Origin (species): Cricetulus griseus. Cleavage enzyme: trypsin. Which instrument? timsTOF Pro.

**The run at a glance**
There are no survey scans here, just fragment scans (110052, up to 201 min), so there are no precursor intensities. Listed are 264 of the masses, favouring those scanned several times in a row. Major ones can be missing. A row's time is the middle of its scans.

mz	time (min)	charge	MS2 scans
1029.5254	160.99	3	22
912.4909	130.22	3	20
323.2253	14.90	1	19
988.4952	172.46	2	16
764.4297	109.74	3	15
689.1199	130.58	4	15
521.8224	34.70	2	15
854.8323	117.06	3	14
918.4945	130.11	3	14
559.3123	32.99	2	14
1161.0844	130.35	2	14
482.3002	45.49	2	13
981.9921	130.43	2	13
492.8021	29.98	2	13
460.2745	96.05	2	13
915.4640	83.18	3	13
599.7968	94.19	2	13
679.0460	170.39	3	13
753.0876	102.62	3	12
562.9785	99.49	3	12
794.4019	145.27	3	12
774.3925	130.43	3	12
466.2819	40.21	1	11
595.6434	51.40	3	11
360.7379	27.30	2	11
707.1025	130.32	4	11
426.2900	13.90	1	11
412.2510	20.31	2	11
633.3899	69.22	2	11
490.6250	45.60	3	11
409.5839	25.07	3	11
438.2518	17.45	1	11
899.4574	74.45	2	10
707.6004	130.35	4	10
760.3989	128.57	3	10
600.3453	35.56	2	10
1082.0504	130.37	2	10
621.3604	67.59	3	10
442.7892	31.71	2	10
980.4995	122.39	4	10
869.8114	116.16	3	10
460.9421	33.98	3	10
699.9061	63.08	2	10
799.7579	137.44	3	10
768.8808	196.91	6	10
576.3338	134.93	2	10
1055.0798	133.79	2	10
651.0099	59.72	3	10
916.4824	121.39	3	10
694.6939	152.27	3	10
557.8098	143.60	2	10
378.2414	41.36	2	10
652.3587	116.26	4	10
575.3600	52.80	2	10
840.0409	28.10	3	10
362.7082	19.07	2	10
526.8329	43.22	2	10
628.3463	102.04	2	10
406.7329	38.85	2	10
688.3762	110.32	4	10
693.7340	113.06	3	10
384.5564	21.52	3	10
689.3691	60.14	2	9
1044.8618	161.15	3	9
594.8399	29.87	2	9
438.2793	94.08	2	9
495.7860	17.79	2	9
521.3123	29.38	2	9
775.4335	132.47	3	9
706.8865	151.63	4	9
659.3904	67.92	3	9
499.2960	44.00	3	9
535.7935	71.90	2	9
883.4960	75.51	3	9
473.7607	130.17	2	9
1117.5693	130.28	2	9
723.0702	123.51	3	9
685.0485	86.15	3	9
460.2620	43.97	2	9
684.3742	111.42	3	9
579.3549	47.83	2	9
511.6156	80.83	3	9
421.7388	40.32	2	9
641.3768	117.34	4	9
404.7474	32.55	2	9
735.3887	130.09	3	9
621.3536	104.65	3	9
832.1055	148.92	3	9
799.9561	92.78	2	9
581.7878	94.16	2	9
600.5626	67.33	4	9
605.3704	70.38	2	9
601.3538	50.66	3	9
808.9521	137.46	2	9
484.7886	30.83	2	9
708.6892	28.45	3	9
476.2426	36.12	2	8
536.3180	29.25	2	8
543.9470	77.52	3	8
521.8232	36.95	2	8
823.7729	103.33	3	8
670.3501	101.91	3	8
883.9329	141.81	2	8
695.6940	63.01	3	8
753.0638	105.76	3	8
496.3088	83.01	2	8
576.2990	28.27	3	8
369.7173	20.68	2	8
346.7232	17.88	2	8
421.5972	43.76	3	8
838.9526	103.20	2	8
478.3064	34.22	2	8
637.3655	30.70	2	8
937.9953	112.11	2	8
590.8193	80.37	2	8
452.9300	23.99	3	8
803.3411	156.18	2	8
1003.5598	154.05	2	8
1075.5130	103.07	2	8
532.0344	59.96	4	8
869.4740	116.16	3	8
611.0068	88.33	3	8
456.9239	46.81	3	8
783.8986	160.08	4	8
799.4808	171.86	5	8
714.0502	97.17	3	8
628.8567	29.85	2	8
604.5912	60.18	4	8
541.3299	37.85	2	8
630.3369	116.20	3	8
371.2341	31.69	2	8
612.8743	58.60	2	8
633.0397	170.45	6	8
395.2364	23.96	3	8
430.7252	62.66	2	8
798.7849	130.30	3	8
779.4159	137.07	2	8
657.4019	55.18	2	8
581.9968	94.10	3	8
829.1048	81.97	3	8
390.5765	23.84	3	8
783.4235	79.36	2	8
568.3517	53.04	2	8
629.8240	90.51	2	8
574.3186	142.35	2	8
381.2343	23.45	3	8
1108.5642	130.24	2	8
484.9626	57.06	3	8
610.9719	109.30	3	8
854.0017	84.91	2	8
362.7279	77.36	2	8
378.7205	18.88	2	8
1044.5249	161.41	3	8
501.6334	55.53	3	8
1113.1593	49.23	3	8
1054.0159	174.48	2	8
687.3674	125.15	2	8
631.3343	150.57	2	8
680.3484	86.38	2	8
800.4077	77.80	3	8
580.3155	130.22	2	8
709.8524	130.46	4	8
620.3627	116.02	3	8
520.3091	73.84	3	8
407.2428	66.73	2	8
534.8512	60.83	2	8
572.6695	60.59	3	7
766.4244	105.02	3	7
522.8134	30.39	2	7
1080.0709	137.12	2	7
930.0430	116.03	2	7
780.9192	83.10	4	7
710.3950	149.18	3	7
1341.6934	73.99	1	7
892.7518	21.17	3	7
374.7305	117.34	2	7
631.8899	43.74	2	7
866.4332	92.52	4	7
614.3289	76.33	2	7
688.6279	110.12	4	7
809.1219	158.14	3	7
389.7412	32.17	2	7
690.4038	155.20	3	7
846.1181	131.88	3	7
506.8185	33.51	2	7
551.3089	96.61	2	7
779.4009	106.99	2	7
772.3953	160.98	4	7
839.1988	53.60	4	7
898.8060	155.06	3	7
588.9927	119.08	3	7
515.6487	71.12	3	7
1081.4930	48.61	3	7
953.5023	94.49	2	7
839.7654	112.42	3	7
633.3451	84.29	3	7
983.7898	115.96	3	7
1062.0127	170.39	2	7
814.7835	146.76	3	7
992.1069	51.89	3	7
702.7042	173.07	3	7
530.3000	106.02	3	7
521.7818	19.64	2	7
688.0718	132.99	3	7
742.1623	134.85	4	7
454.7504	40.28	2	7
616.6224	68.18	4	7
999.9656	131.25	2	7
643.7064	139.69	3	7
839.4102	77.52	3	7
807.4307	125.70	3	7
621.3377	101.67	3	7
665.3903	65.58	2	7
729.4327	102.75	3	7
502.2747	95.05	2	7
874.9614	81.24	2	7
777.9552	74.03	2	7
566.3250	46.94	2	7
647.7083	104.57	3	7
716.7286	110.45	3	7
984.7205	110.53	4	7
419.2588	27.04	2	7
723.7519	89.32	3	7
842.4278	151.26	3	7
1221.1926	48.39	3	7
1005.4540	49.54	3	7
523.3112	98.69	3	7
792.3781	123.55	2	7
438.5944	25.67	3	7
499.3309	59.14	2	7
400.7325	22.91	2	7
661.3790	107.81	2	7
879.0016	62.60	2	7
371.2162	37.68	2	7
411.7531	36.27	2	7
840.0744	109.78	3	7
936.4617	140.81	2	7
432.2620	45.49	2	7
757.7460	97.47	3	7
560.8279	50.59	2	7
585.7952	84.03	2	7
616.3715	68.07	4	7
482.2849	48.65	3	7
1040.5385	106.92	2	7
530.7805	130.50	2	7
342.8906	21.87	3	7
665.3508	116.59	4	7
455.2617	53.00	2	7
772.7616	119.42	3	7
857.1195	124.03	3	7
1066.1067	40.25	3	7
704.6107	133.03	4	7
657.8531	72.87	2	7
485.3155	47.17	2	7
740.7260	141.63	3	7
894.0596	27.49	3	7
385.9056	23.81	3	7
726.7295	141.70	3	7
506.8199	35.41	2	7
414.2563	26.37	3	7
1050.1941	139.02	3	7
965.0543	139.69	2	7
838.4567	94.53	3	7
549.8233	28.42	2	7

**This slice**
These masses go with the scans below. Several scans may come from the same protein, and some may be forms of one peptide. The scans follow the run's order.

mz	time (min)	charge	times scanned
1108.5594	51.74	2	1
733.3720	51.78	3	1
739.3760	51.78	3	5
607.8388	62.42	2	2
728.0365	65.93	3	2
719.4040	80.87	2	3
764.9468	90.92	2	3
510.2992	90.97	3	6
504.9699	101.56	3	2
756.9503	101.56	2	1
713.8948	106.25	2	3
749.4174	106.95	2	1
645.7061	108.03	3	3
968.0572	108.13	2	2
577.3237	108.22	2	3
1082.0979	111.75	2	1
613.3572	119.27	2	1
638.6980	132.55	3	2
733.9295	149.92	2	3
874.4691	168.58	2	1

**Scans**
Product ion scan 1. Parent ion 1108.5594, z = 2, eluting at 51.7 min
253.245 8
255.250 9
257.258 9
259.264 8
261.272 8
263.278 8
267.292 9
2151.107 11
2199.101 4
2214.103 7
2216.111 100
Plausible peptides:
* [+304.2071]-NTDQASM[+15.9949]PDNTAAQK[+304.2071] [0.60]
* other [0.40]
Interpreted peaks:
ion	m/z
parent	2216.11

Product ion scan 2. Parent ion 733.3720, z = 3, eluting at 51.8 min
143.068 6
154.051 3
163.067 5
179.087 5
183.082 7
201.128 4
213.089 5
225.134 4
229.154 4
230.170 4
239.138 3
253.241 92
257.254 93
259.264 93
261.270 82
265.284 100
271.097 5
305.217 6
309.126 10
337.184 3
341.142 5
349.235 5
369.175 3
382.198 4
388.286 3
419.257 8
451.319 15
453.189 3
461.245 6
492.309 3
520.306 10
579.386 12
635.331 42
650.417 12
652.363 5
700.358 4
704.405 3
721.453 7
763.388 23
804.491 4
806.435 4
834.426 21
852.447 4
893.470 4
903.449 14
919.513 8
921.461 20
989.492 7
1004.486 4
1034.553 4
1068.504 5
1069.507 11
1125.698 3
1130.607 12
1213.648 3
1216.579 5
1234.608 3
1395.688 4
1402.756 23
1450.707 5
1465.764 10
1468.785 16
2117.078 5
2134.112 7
Plausible peptides:
* [+304.2071]-NTDQASM[+15.9949]PDNT[-18.0106]AAQK[+304.2071] [0.60]
* [+304.2071]-NTDQASM[+15.9949]PD[-18.0106]NTAAQK[+304.2071] [0.25]
* other [0.15]
Same sequence; the site is what is uncertain.
Interpreted peaks (best match):
ion	m/z
intact tag	305.22
b1	419.26
y1	451.32
a2	492.31
b2	520.31
y2	579.39
b3	635.33
y3	650.42
y4	721.45
b4	763.39
y5	804.49
a5	806.44
b5	834.43
a6	893.47
b6-H2O	903.45
b6	921.46
b7	1068.50
y8	1130.61
y9-CH4SO	1213.65
b9-CH4SO	1216.58

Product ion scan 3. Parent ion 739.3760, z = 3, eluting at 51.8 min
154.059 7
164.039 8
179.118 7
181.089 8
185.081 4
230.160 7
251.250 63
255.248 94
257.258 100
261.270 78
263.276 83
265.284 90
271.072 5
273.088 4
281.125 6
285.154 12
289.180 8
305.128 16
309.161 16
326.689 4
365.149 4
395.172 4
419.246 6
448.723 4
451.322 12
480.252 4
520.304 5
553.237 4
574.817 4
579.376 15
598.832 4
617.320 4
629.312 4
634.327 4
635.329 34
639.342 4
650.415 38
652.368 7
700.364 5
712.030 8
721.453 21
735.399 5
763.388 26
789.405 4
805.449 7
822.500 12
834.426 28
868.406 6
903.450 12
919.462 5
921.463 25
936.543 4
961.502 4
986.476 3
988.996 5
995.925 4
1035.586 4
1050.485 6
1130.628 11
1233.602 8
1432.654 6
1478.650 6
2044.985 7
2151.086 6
Plausible peptides:
* [+304.2071]-NTDQASM[+15.9949]PDNTAAQK[+304.2071] [0.99]
Interpreted peaks:
ion	m/z
y1	451.32
b2	520.30
y8++	574.82
y2	579.38
b3-H2O	617.32
b3	635.33
y3	650.42
y4	721.45
a4	735.40
b4	763.39
y5	822.50
b5	834.43
b6-H2O	903.45
b6	921.46
y6	936.54
b7-H2O	1050.49
b11-NH3	1478.65

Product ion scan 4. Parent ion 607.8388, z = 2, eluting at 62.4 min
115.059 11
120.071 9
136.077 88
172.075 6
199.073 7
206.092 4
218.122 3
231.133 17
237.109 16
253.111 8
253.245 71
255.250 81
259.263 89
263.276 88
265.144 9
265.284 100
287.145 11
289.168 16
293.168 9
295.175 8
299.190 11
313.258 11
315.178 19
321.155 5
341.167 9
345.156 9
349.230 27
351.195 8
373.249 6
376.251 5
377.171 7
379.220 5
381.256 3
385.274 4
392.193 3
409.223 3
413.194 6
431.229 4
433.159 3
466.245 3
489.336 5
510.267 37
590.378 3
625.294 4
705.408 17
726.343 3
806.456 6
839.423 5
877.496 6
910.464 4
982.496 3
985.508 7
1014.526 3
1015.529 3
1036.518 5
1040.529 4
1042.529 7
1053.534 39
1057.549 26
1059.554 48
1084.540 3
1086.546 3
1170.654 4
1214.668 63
Plausible peptides:
* [+304.2071]-AITDTAYR [0.85]
* other [0.15]
Interpreted peaks:
ion	m/z
immonium Y	136.08
y2-NH3	321.16
b1	376.25
y3-NH3	392.19
y3	409.22
b2	489.34
y4	510.27
b3	590.38
y5	625.29
b4	705.41
y6	726.34
b5	806.46
y7	839.42
b6	877.50
parent	1214.67

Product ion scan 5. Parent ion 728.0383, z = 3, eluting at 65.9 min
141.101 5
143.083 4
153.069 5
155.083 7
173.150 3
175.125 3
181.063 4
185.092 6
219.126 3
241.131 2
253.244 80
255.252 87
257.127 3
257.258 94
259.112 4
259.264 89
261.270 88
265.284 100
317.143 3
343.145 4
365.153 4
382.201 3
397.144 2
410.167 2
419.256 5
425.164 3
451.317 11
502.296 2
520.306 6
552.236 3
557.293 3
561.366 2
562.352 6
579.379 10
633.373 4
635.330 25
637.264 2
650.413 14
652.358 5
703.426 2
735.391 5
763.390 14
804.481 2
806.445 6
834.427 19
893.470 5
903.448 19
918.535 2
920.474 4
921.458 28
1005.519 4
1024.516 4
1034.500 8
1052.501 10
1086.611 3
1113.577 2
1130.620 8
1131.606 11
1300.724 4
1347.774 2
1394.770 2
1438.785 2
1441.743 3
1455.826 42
Compared with scan 3, this peptide measures about 34.01 Da lighter. Shared peaks include that scan's b2, b3, b4, b5, b6, y1, y2 and y3.
Plausible peptides:
* [+304.2071]-NTDQASMPDNT[-18.0106]AAQK[+304.2071] [0.80]
* [+304.2071]-NTDQASMPD[-18.0106]NTAAQK[+304.2071] [0.05]
* other [0.15]
Same sequence; the site is what is uncertain.
Interpreted peaks (best match):
ion	m/z
internal PDNT[-18.0106]	410.17
b1	419.26
y1	451.32
b2-H2O	502.30
b2	520.31
y8-NH3++	557.29
y2-H2O	561.37
y2-NH3	562.35
y2	579.38
b3	635.33
y3	650.41
a4	735.39
b4	763.39
y5	804.48
b5	834.43
a6	893.47
b6-H2O	903.45
y6	918.54
b6	921.46
b7-H2O	1034.50
b7	1052.50
y8-NH3	1113.58
y8	1130.62

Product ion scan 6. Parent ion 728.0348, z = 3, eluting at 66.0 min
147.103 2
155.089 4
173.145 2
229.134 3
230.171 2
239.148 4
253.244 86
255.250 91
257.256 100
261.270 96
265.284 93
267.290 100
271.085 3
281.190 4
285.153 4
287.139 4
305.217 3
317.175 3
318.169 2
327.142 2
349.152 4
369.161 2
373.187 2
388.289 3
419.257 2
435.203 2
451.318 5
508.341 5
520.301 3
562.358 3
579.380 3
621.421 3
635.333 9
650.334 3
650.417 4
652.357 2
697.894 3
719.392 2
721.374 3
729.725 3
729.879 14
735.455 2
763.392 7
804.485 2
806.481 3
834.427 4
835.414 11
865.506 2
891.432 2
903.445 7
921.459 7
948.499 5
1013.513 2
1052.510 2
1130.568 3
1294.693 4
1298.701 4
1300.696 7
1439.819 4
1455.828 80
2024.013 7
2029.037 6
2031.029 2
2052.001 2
Plausible peptides:
* [+304.2071]-NTDQASMPDNT[-18.0106]AAQK[+304.2071] [0.35]
* [+304.2071]-NTDQASMPD[-18.0106]NTAAQK[+304.2071] [0.05]
* other [0.60]
Same sequence; the site is what is uncertain.
Interpreted peaks (best match):
ion	m/z
intact tag	305.22
b1	419.26
y1	451.32
b2	520.30
y2-NH3	562.36
y2	579.38
b3	635.33
y3	650.42
b4	763.39
y5	804.49
b5	834.43
b6-H2O	903.45
b6	921.46
b7	1052.51

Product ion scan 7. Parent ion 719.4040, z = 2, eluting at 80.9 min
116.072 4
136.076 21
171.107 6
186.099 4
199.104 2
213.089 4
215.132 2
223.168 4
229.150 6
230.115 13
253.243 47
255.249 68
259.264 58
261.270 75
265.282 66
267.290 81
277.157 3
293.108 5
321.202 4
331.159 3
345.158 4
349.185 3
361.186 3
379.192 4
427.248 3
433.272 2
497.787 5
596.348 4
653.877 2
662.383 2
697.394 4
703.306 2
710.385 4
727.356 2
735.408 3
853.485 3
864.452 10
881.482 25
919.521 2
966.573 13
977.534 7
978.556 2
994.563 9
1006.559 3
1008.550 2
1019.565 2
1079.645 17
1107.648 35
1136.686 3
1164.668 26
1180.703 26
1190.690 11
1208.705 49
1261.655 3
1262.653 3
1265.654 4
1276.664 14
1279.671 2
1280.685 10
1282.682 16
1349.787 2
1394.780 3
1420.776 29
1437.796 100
Plausible peptides:
* [+304.2071]-QRYEILTPN [0.98]
Interpreted peaks:
ion	m/z
immonium Y	136.08
y2-NH3	213.09
y2	230.12
y3	331.16
b1	433.27
b5++	497.79
b7-NH3++	596.35
b3-NH3	735.41
a4	853.49
b4-NH3	864.45
b4	881.48
a5	966.57
b5-NH3	977.53
b5	994.56
b6	1107.65
a7	1180.70
b7-H2O	1190.69
b7	1208.71
parent	1437.80

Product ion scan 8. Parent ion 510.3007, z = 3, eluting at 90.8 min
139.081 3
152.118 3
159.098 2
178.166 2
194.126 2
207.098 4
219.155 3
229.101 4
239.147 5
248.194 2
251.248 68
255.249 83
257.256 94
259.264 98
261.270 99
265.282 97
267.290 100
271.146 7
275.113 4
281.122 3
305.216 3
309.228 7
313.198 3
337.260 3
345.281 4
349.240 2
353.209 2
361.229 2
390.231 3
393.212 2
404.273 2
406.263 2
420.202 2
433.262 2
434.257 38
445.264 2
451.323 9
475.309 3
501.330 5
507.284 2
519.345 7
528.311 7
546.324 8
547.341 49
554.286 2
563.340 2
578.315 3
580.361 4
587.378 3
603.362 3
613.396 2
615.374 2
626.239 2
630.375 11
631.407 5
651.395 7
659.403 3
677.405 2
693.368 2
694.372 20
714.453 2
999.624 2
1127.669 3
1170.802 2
Plausible peptides:
* [+304.2071]-EIM[+15.9949]IAAEK[+304.2071] [0.98]
Interpreted peaks:
ion	m/z
intact tag	305.22
y4-NH3++	353.21
a1	406.26
b1	434.26
y1	451.32
a2	519.35
b2	547.34
y2-NH3	563.34
y2	580.36
b3-CH4SO	630.38
y3	651.40
b3	694.37

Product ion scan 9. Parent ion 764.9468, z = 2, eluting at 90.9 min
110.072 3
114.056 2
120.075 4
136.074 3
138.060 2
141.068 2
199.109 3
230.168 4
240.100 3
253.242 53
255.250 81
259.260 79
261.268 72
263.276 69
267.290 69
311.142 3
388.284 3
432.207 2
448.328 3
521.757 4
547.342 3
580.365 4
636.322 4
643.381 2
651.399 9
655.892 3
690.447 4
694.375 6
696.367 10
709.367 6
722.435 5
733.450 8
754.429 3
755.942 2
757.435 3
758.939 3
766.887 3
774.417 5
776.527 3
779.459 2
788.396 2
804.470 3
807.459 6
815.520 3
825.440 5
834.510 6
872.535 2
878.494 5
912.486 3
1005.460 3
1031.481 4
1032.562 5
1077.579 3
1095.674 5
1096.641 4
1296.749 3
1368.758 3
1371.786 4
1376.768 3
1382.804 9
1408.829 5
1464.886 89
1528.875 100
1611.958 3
The same neutral mass as scan 8, at another charge and at about the same time. The peaks in common include scan 8's b2, b3, y2 and y3.
Plausible peptides:
* [+304.2071]-EIM[+15.9949]IAAEK[+304.2071] [0.90]
Interpreted peaks:
ion	m/z
b2	547.34
y2	580.37
y3	651.40
b3	694.38
y4	722.44
parent-H2O++	755.94
a4	779.46
b4	807.46
b5	878.49

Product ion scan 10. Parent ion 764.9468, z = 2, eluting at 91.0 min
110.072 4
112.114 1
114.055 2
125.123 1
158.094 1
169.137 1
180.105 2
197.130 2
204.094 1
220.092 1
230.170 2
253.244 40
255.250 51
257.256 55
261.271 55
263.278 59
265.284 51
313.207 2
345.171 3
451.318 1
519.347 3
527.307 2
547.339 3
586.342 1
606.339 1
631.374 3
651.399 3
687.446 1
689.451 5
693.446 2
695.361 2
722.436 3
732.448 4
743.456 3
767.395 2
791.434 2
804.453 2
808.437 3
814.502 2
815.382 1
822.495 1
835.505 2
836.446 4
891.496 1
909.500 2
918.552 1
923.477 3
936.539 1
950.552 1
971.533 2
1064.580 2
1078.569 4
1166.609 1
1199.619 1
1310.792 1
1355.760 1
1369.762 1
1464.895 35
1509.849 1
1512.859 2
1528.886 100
The same precursor as scan 9 and at about the same time. The peaks in common include scan 9's b2, y3 and y4.
Plausible peptides:
* [+304.2071]-EIM[+15.9949]IAAEK[+304.2071] [0.90]
Interpreted peaks:
ion	m/z
y1	451.32
a2	519.35
b2	547.34
y3	651.40
y4	722.44
b4-CH4SO	743.46
y5	835.51
y6-CH4SO	918.55
b7	1078.57
parent	1528.89

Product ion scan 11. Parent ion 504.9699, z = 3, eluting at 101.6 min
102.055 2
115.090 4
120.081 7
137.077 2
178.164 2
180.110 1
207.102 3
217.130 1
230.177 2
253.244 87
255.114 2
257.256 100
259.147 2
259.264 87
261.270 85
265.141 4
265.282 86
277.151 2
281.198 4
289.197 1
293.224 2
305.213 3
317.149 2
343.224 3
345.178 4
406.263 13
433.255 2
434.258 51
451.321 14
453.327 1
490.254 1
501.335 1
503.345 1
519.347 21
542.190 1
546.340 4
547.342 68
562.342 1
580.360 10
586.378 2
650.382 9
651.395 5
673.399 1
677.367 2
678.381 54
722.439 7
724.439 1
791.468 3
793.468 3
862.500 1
Against scan 9, the neutral mass is about 15.99 Da lighter. Shared peaks include scan 9's b2, y2, y3 and y4. Moved by the same mass: that scan's b3 to 678.38, b4 to 791.47, b5 to 862.50.
Plausible peptides:
* [+304.2071]-EIMIAAEK[+304.2071] [0.99]
Interpreted peaks:
ion	m/z
immonium E	102.06
intact tag	305.21
a1	406.26
b1	434.26
y1	451.32
a2	519.35
b2	547.34
y2	580.36
a3	650.38
y3	651.40
b3	678.38
y4	722.44
b4	791.47
b5	862.50

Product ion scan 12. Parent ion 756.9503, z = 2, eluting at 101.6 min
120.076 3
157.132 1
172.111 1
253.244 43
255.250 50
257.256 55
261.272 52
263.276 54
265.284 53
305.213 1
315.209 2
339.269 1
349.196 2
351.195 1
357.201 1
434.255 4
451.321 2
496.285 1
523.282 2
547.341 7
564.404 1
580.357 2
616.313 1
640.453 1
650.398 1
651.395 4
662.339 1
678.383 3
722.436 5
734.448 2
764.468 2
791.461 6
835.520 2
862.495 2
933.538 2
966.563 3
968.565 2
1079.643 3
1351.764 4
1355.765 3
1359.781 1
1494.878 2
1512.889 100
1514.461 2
Same neutral mass as scan 11, at another charge and at about the same time. Recurring here: that scan's b2, b3, b4, b5, y1, y2, y3 and y4.
Plausible peptides:
* [+304.2071]-EIMIAAEK[+304.2071] [0.90]
Interpreted peaks:
ion	m/z
intact tag	305.21
b1	434.26
y1	451.32
b2	547.34
y2	580.36
a3	650.40
y3	651.40
b3	678.38
y4	722.44
b4	791.46
y5	835.52
b5	862.50
b6	933.54
y6	966.56
y7	1079.64
parent	1512.89

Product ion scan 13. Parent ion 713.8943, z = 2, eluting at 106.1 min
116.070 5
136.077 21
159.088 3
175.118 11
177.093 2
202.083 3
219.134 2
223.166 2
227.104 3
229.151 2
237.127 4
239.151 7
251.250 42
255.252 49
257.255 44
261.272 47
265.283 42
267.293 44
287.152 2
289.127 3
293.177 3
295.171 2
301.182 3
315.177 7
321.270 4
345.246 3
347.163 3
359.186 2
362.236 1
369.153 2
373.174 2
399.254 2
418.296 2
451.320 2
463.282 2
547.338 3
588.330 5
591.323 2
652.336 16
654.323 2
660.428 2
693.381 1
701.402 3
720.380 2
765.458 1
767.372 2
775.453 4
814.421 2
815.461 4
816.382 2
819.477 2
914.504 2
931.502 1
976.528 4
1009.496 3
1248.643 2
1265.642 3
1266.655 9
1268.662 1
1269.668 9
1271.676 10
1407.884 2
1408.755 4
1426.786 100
Plausible peptides:
* [+304.2071]-LELDSNLYR [0.70]
* other [0.30]
Interpreted peaks:
ion	m/z
immonium Y	136.08
y1	175.12
b1	418.30
b2	547.34
y5	652.34
b3	660.43
y6	767.37
b4	775.45
b6	976.53
y8	1009.50
parent	1426.79

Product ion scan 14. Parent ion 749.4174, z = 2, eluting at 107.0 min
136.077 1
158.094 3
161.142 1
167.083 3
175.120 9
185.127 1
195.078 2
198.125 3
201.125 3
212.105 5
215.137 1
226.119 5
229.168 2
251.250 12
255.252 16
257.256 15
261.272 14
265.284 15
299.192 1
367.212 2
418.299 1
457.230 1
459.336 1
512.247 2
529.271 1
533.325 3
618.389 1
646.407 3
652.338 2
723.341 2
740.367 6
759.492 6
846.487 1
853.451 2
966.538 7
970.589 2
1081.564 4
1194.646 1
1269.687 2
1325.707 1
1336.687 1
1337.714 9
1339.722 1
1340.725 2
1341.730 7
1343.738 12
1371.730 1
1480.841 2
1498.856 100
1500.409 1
Plausible peptides:
* [+304.2071]-ALELDSNLYR [0.45]
* [+304.2071]-LDSNFLSEIR [0.45]
The evidence is split between these peptides.
Interpreted peaks (best match):
ion	m/z
immonium Y	136.08
y1-NH3	158.09
y1	175.12
b3	618.39
y5	652.34
b5	846.49
Probably mixed in: [+304.2071]-IDIIPNPQER [z=2] - y4 529.27, b2 533.33, b3 646.41, y6 740.37, b4 759.49, y7 853.45, y8 966.54, b6 970.59, y9 1081.56

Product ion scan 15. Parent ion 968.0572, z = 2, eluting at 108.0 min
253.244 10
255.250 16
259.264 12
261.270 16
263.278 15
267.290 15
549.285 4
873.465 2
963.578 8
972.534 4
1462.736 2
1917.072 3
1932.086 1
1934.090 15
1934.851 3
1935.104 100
Plausible peptides:
* [+304.2071]-EDPNLVPSITNK[+304.2071] [0.90]
Interpreted peaks:
ion	m/z
b2	549.29
b5	873.47
y6	963.58
b6	972.53
parent	1935.10

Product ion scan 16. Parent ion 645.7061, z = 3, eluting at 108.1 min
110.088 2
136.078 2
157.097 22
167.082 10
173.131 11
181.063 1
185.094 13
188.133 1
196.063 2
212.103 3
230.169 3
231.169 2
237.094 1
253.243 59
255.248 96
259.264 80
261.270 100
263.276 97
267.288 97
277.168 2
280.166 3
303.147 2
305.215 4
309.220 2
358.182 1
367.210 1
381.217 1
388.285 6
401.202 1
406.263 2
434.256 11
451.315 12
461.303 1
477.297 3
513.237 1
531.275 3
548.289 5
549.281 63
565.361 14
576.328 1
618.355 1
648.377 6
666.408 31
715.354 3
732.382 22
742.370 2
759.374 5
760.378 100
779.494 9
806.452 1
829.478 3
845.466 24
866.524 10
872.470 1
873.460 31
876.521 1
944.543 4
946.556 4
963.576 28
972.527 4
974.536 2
Same neutral mass as scan 15, in a different charge state and at about the same time. The peaks in common include that scan's b2, b5, b6 and y6.
Plausible peptides:
* [+304.2071]-EDPNLVPSITNK[+304.2071] [0.99]
Interpreted peaks:
ion	m/z
intact tag	305.22
a1	406.26
b1	434.26
y1	451.32
b2-H2O	531.28
b2	549.28
y2	565.36
y3	666.41
a4	732.38
b4-H2O	742.37
b4	760.38
y4	779.49
a5	845.47
y5	866.52
b5	873.46
y6-NH3	946.56
y6	963.58
b6	972.53

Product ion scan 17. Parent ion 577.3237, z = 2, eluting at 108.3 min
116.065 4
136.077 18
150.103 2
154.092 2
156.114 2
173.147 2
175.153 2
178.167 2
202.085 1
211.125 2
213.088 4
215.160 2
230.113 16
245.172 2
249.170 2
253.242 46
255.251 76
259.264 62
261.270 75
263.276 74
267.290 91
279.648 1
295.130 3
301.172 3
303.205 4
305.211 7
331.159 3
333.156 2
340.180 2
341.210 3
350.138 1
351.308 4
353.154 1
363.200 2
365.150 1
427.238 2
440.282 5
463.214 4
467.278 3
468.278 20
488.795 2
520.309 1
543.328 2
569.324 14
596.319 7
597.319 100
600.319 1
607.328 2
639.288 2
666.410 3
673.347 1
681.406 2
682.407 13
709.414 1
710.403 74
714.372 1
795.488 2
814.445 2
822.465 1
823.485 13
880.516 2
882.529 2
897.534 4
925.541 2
Compared with scan 7, the neutral mass is about 284.16 Da lighter. Shared peaks include scan 7's y2 and y3. Shifted by that mass: that scan's b4 to 597.32 (b2 here), b5 to 710.40 (b3 here), b6 to 823.49 (b4 here).
Plausible peptides:
* [+304.2071]-YEILTPN [0.90]
Interpreted peaks:
ion	m/z
immonium Y	136.08
y2-NH3	213.09
y2	230.11
intact tag	305.21
y3	331.16
a1	440.28
b1	468.28
a2	569.32
b2	597.32
a3	682.41
b3	710.40
a4	795.49
b4	823.49

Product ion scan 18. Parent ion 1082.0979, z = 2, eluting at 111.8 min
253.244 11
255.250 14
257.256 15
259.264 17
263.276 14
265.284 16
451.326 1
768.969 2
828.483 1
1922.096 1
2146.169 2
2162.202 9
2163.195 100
Plausible peptides:
* [+42.0106]-AQQAADK[+304.2071]YLYVDK[+304.2071] [0.90]
Interpreted peaks:
ion	m/z
y1	451.33
y7++	768.97
y4	828.48
y11	1922.10
parent	2163.20

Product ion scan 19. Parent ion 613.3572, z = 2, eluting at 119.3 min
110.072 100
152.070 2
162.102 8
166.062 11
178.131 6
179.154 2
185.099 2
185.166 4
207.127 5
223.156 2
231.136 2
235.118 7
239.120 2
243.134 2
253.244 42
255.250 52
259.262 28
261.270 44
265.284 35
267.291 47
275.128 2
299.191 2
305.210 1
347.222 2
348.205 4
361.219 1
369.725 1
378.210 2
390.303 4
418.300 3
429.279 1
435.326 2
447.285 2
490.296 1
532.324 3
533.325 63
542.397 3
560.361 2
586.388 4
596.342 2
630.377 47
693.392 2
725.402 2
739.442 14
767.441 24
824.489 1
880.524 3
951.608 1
Plausible peptides:
* [+304.2071]-LDPHLVLD [0.98]
Interpreted peaks:
ion	m/z
immonium H	110.07
internal PH	235.12
internal PHL	348.21
a1	390.30
b1	418.30
b6++	490.30
b2	533.33
y5	596.34
b3	630.38
y6	693.39
a4	739.44
b4	767.44
b5	880.52

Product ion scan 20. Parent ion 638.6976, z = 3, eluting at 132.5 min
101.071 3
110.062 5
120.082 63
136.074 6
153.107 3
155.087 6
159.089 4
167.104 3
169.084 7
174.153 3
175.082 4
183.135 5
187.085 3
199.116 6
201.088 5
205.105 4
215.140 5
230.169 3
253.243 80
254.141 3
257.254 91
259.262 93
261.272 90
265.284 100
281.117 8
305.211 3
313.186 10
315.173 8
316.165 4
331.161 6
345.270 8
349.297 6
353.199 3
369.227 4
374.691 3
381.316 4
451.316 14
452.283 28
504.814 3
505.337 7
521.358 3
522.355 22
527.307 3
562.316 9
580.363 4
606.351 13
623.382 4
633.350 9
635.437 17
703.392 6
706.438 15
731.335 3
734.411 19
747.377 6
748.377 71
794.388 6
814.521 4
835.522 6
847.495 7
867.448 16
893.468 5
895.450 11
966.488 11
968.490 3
Plausible peptides:
* [+304.2071]-EQADFAIEALAK[+304.2071] [0.60]
* [+304.2071]-EQADFALEALAK[+304.2071] [0.40]
The sequence fits with Ile and with Leu.
Interpreted peaks (best match):
ion	m/z
immonium Q	101.07
immonium F	120.08
intact tag	305.21
y1	451.32
y2-NH3	505.34
y2	522.36
b2	562.32
b3	633.35
y3	635.44
b4	748.38
y5	835.52
a5	867.45
b5	895.45
b6	966.49

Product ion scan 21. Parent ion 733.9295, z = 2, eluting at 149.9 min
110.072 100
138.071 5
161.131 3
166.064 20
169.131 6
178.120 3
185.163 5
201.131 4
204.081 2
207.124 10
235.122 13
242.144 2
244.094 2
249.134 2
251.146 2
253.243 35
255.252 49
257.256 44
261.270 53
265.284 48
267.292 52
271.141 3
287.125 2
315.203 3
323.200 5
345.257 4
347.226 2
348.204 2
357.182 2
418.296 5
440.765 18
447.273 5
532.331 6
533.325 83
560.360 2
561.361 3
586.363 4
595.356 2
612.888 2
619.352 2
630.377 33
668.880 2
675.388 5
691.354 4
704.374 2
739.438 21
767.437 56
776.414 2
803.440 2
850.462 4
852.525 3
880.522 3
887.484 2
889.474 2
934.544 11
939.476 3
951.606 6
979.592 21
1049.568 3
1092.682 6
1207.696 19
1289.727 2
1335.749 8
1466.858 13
Against scan 19, the neutral mass is about 241.14 Da heavier. Shared peaks include that scan's b1, b2, b3, b4 and b5. Shifted by that mass: that scan's y6 to 934.54 (y8 here).
Plausible peptides:
* [+304.2071]-LDPHLVLDQL [0.99]
Interpreted peaks:
ion	m/z
immonium H	110.07
internal DQ	244.09
internal PHL	348.20
y3-H2O	357.18
b1	418.30
b5++	440.77
internal PHLV	447.27
b2	533.33
internal PHLVL	560.36
b8-H2O++	595.36
b3	630.38
a4	739.44
b4	767.44
a5	852.53
b5	880.52
y8	934.54
b6	979.59
y9	1049.57
b7	1092.68
b8	1207.70
b9	1335.75
parent	1466.86

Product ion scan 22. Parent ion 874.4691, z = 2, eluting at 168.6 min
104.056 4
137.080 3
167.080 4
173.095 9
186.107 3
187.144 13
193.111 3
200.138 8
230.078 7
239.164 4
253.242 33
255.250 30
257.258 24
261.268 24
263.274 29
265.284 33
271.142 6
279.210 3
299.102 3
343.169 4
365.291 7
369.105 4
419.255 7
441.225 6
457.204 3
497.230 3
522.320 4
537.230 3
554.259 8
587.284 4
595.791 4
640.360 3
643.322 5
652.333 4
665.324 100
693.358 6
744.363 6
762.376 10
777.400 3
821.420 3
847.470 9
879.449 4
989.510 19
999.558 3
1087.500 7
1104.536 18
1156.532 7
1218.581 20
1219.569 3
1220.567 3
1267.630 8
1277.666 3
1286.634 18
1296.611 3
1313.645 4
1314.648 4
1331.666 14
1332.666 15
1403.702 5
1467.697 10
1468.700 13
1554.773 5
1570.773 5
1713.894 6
Plausible peptides:
* [+304.2071]-NMDPLNDNIATLL [0.99]
Interpreted peaks:
ion	m/z
b1	419.26
internal LNDN	457.20
internal PLNDN	554.26
b3	665.32
b4-H2O	744.36
b4	762.38
b6	989.51
b7-NH3	1087.50
b7	1104.54
b8	1218.58
b9-H2O	1313.65
b9-NH3	1314.65
b9	1331.67
b9 isotope	1332.67

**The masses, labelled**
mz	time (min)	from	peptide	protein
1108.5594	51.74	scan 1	[+304.2071]-NTDQASM[+15.9949]PDNTAAQK[+304.2071] (uncertain)	Myh9, if the peptide is right
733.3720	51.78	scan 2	[+304.2071]-NTDQASM[+15.9949]PDNT[-18.0106]AAQK[+304.2071] (site uncertain)	Myh9
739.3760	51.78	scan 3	[+304.2071]-NTDQASM[+15.9949]PDNTAAQK[+304.2071]	Myh9
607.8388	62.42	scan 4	[+304.2071]-AITDTAYR	Myh9
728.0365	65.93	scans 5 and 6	[+304.2071]-NTDQASMPDNT[-18.0106]AAQK[+304.2071] (site uncertain)	Myh9
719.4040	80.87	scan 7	[+304.2071]-QRYEILTPN	Myh9
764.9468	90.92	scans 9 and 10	[+304.2071]-EIM[+15.9949]IAAEK[+304.2071]	Cytochrome c oxidase subunit 5B, mitochondrial (G3H1Q7)
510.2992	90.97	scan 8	[+304.2071]-EIM[+15.9949]IAAEK[+304.2071]	Cytochrome c oxidase subunit 5B, mitochondrial (G3H1Q7)
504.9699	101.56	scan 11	[+304.2071]-EIMIAAEK[+304.2071]	Cytochrome c oxidase subunit 5B, mitochondrial (G3H1Q7)
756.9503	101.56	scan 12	[+304.2071]-EIMIAAEK[+304.2071]	Cytochrome c oxidase subunit 5B, mitochondrial (G3H1Q7)
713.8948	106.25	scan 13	[+304.2071]-LELDSNLYR (uncertain)	Myh9, if the peptide is right
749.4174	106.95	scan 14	[+304.2071]-ALELDSNLYR (only a guess)	Myh9, if the peptide is right
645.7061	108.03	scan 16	[+304.2071]-EDPNLVPSITNK[+304.2071]	Cytochrome c oxidase subunit 5B, mitochondrial (G3H1Q7)
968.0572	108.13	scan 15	[+304.2071]-EDPNLVPSITNK[+304.2071]	Cytochrome c oxidase subunit 5B, mitochondrial (G3H1Q7)
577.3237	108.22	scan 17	[+304.2071]-YEILTPN	Myh9
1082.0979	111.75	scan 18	[+42.0106]-AQQAADK[+304.2071]YLYVDK[+304.2071]	Myh9
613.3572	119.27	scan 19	[+304.2071]-LDPHLVLD	Myh9
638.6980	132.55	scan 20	[+304.2071]-EQADFAIEALAK[+304.2071] (I or L uncertain)	Myh9
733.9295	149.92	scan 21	[+304.2071]-LDPHLVLDQL	Myh9
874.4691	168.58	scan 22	[+304.2071]-NMDPLNDNIATLL	Myh9

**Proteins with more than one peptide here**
- Scans 2, 3, 4, 5, 7, 17, 18, 19, 20, 21 and 22: 9 peptides of Myosin-9 (Myh9, A0A3L7I2J9). These scans cover residues 2-14, 152-159, 359-373, 408-419, 588-600, 683-692 and 719-727 of its 1960 residues. Scans 1, 6, 13 and 14 may belong here too.
- Scans 8, 9, 10, 11, 12, 15 and 16: 2 peptides of Cytochrome c oxidase subunit 5B, mitochondrial (LOC100768321, G3H1Q7). These scans cover residues 50-57 and 75-86 of its 129 residues.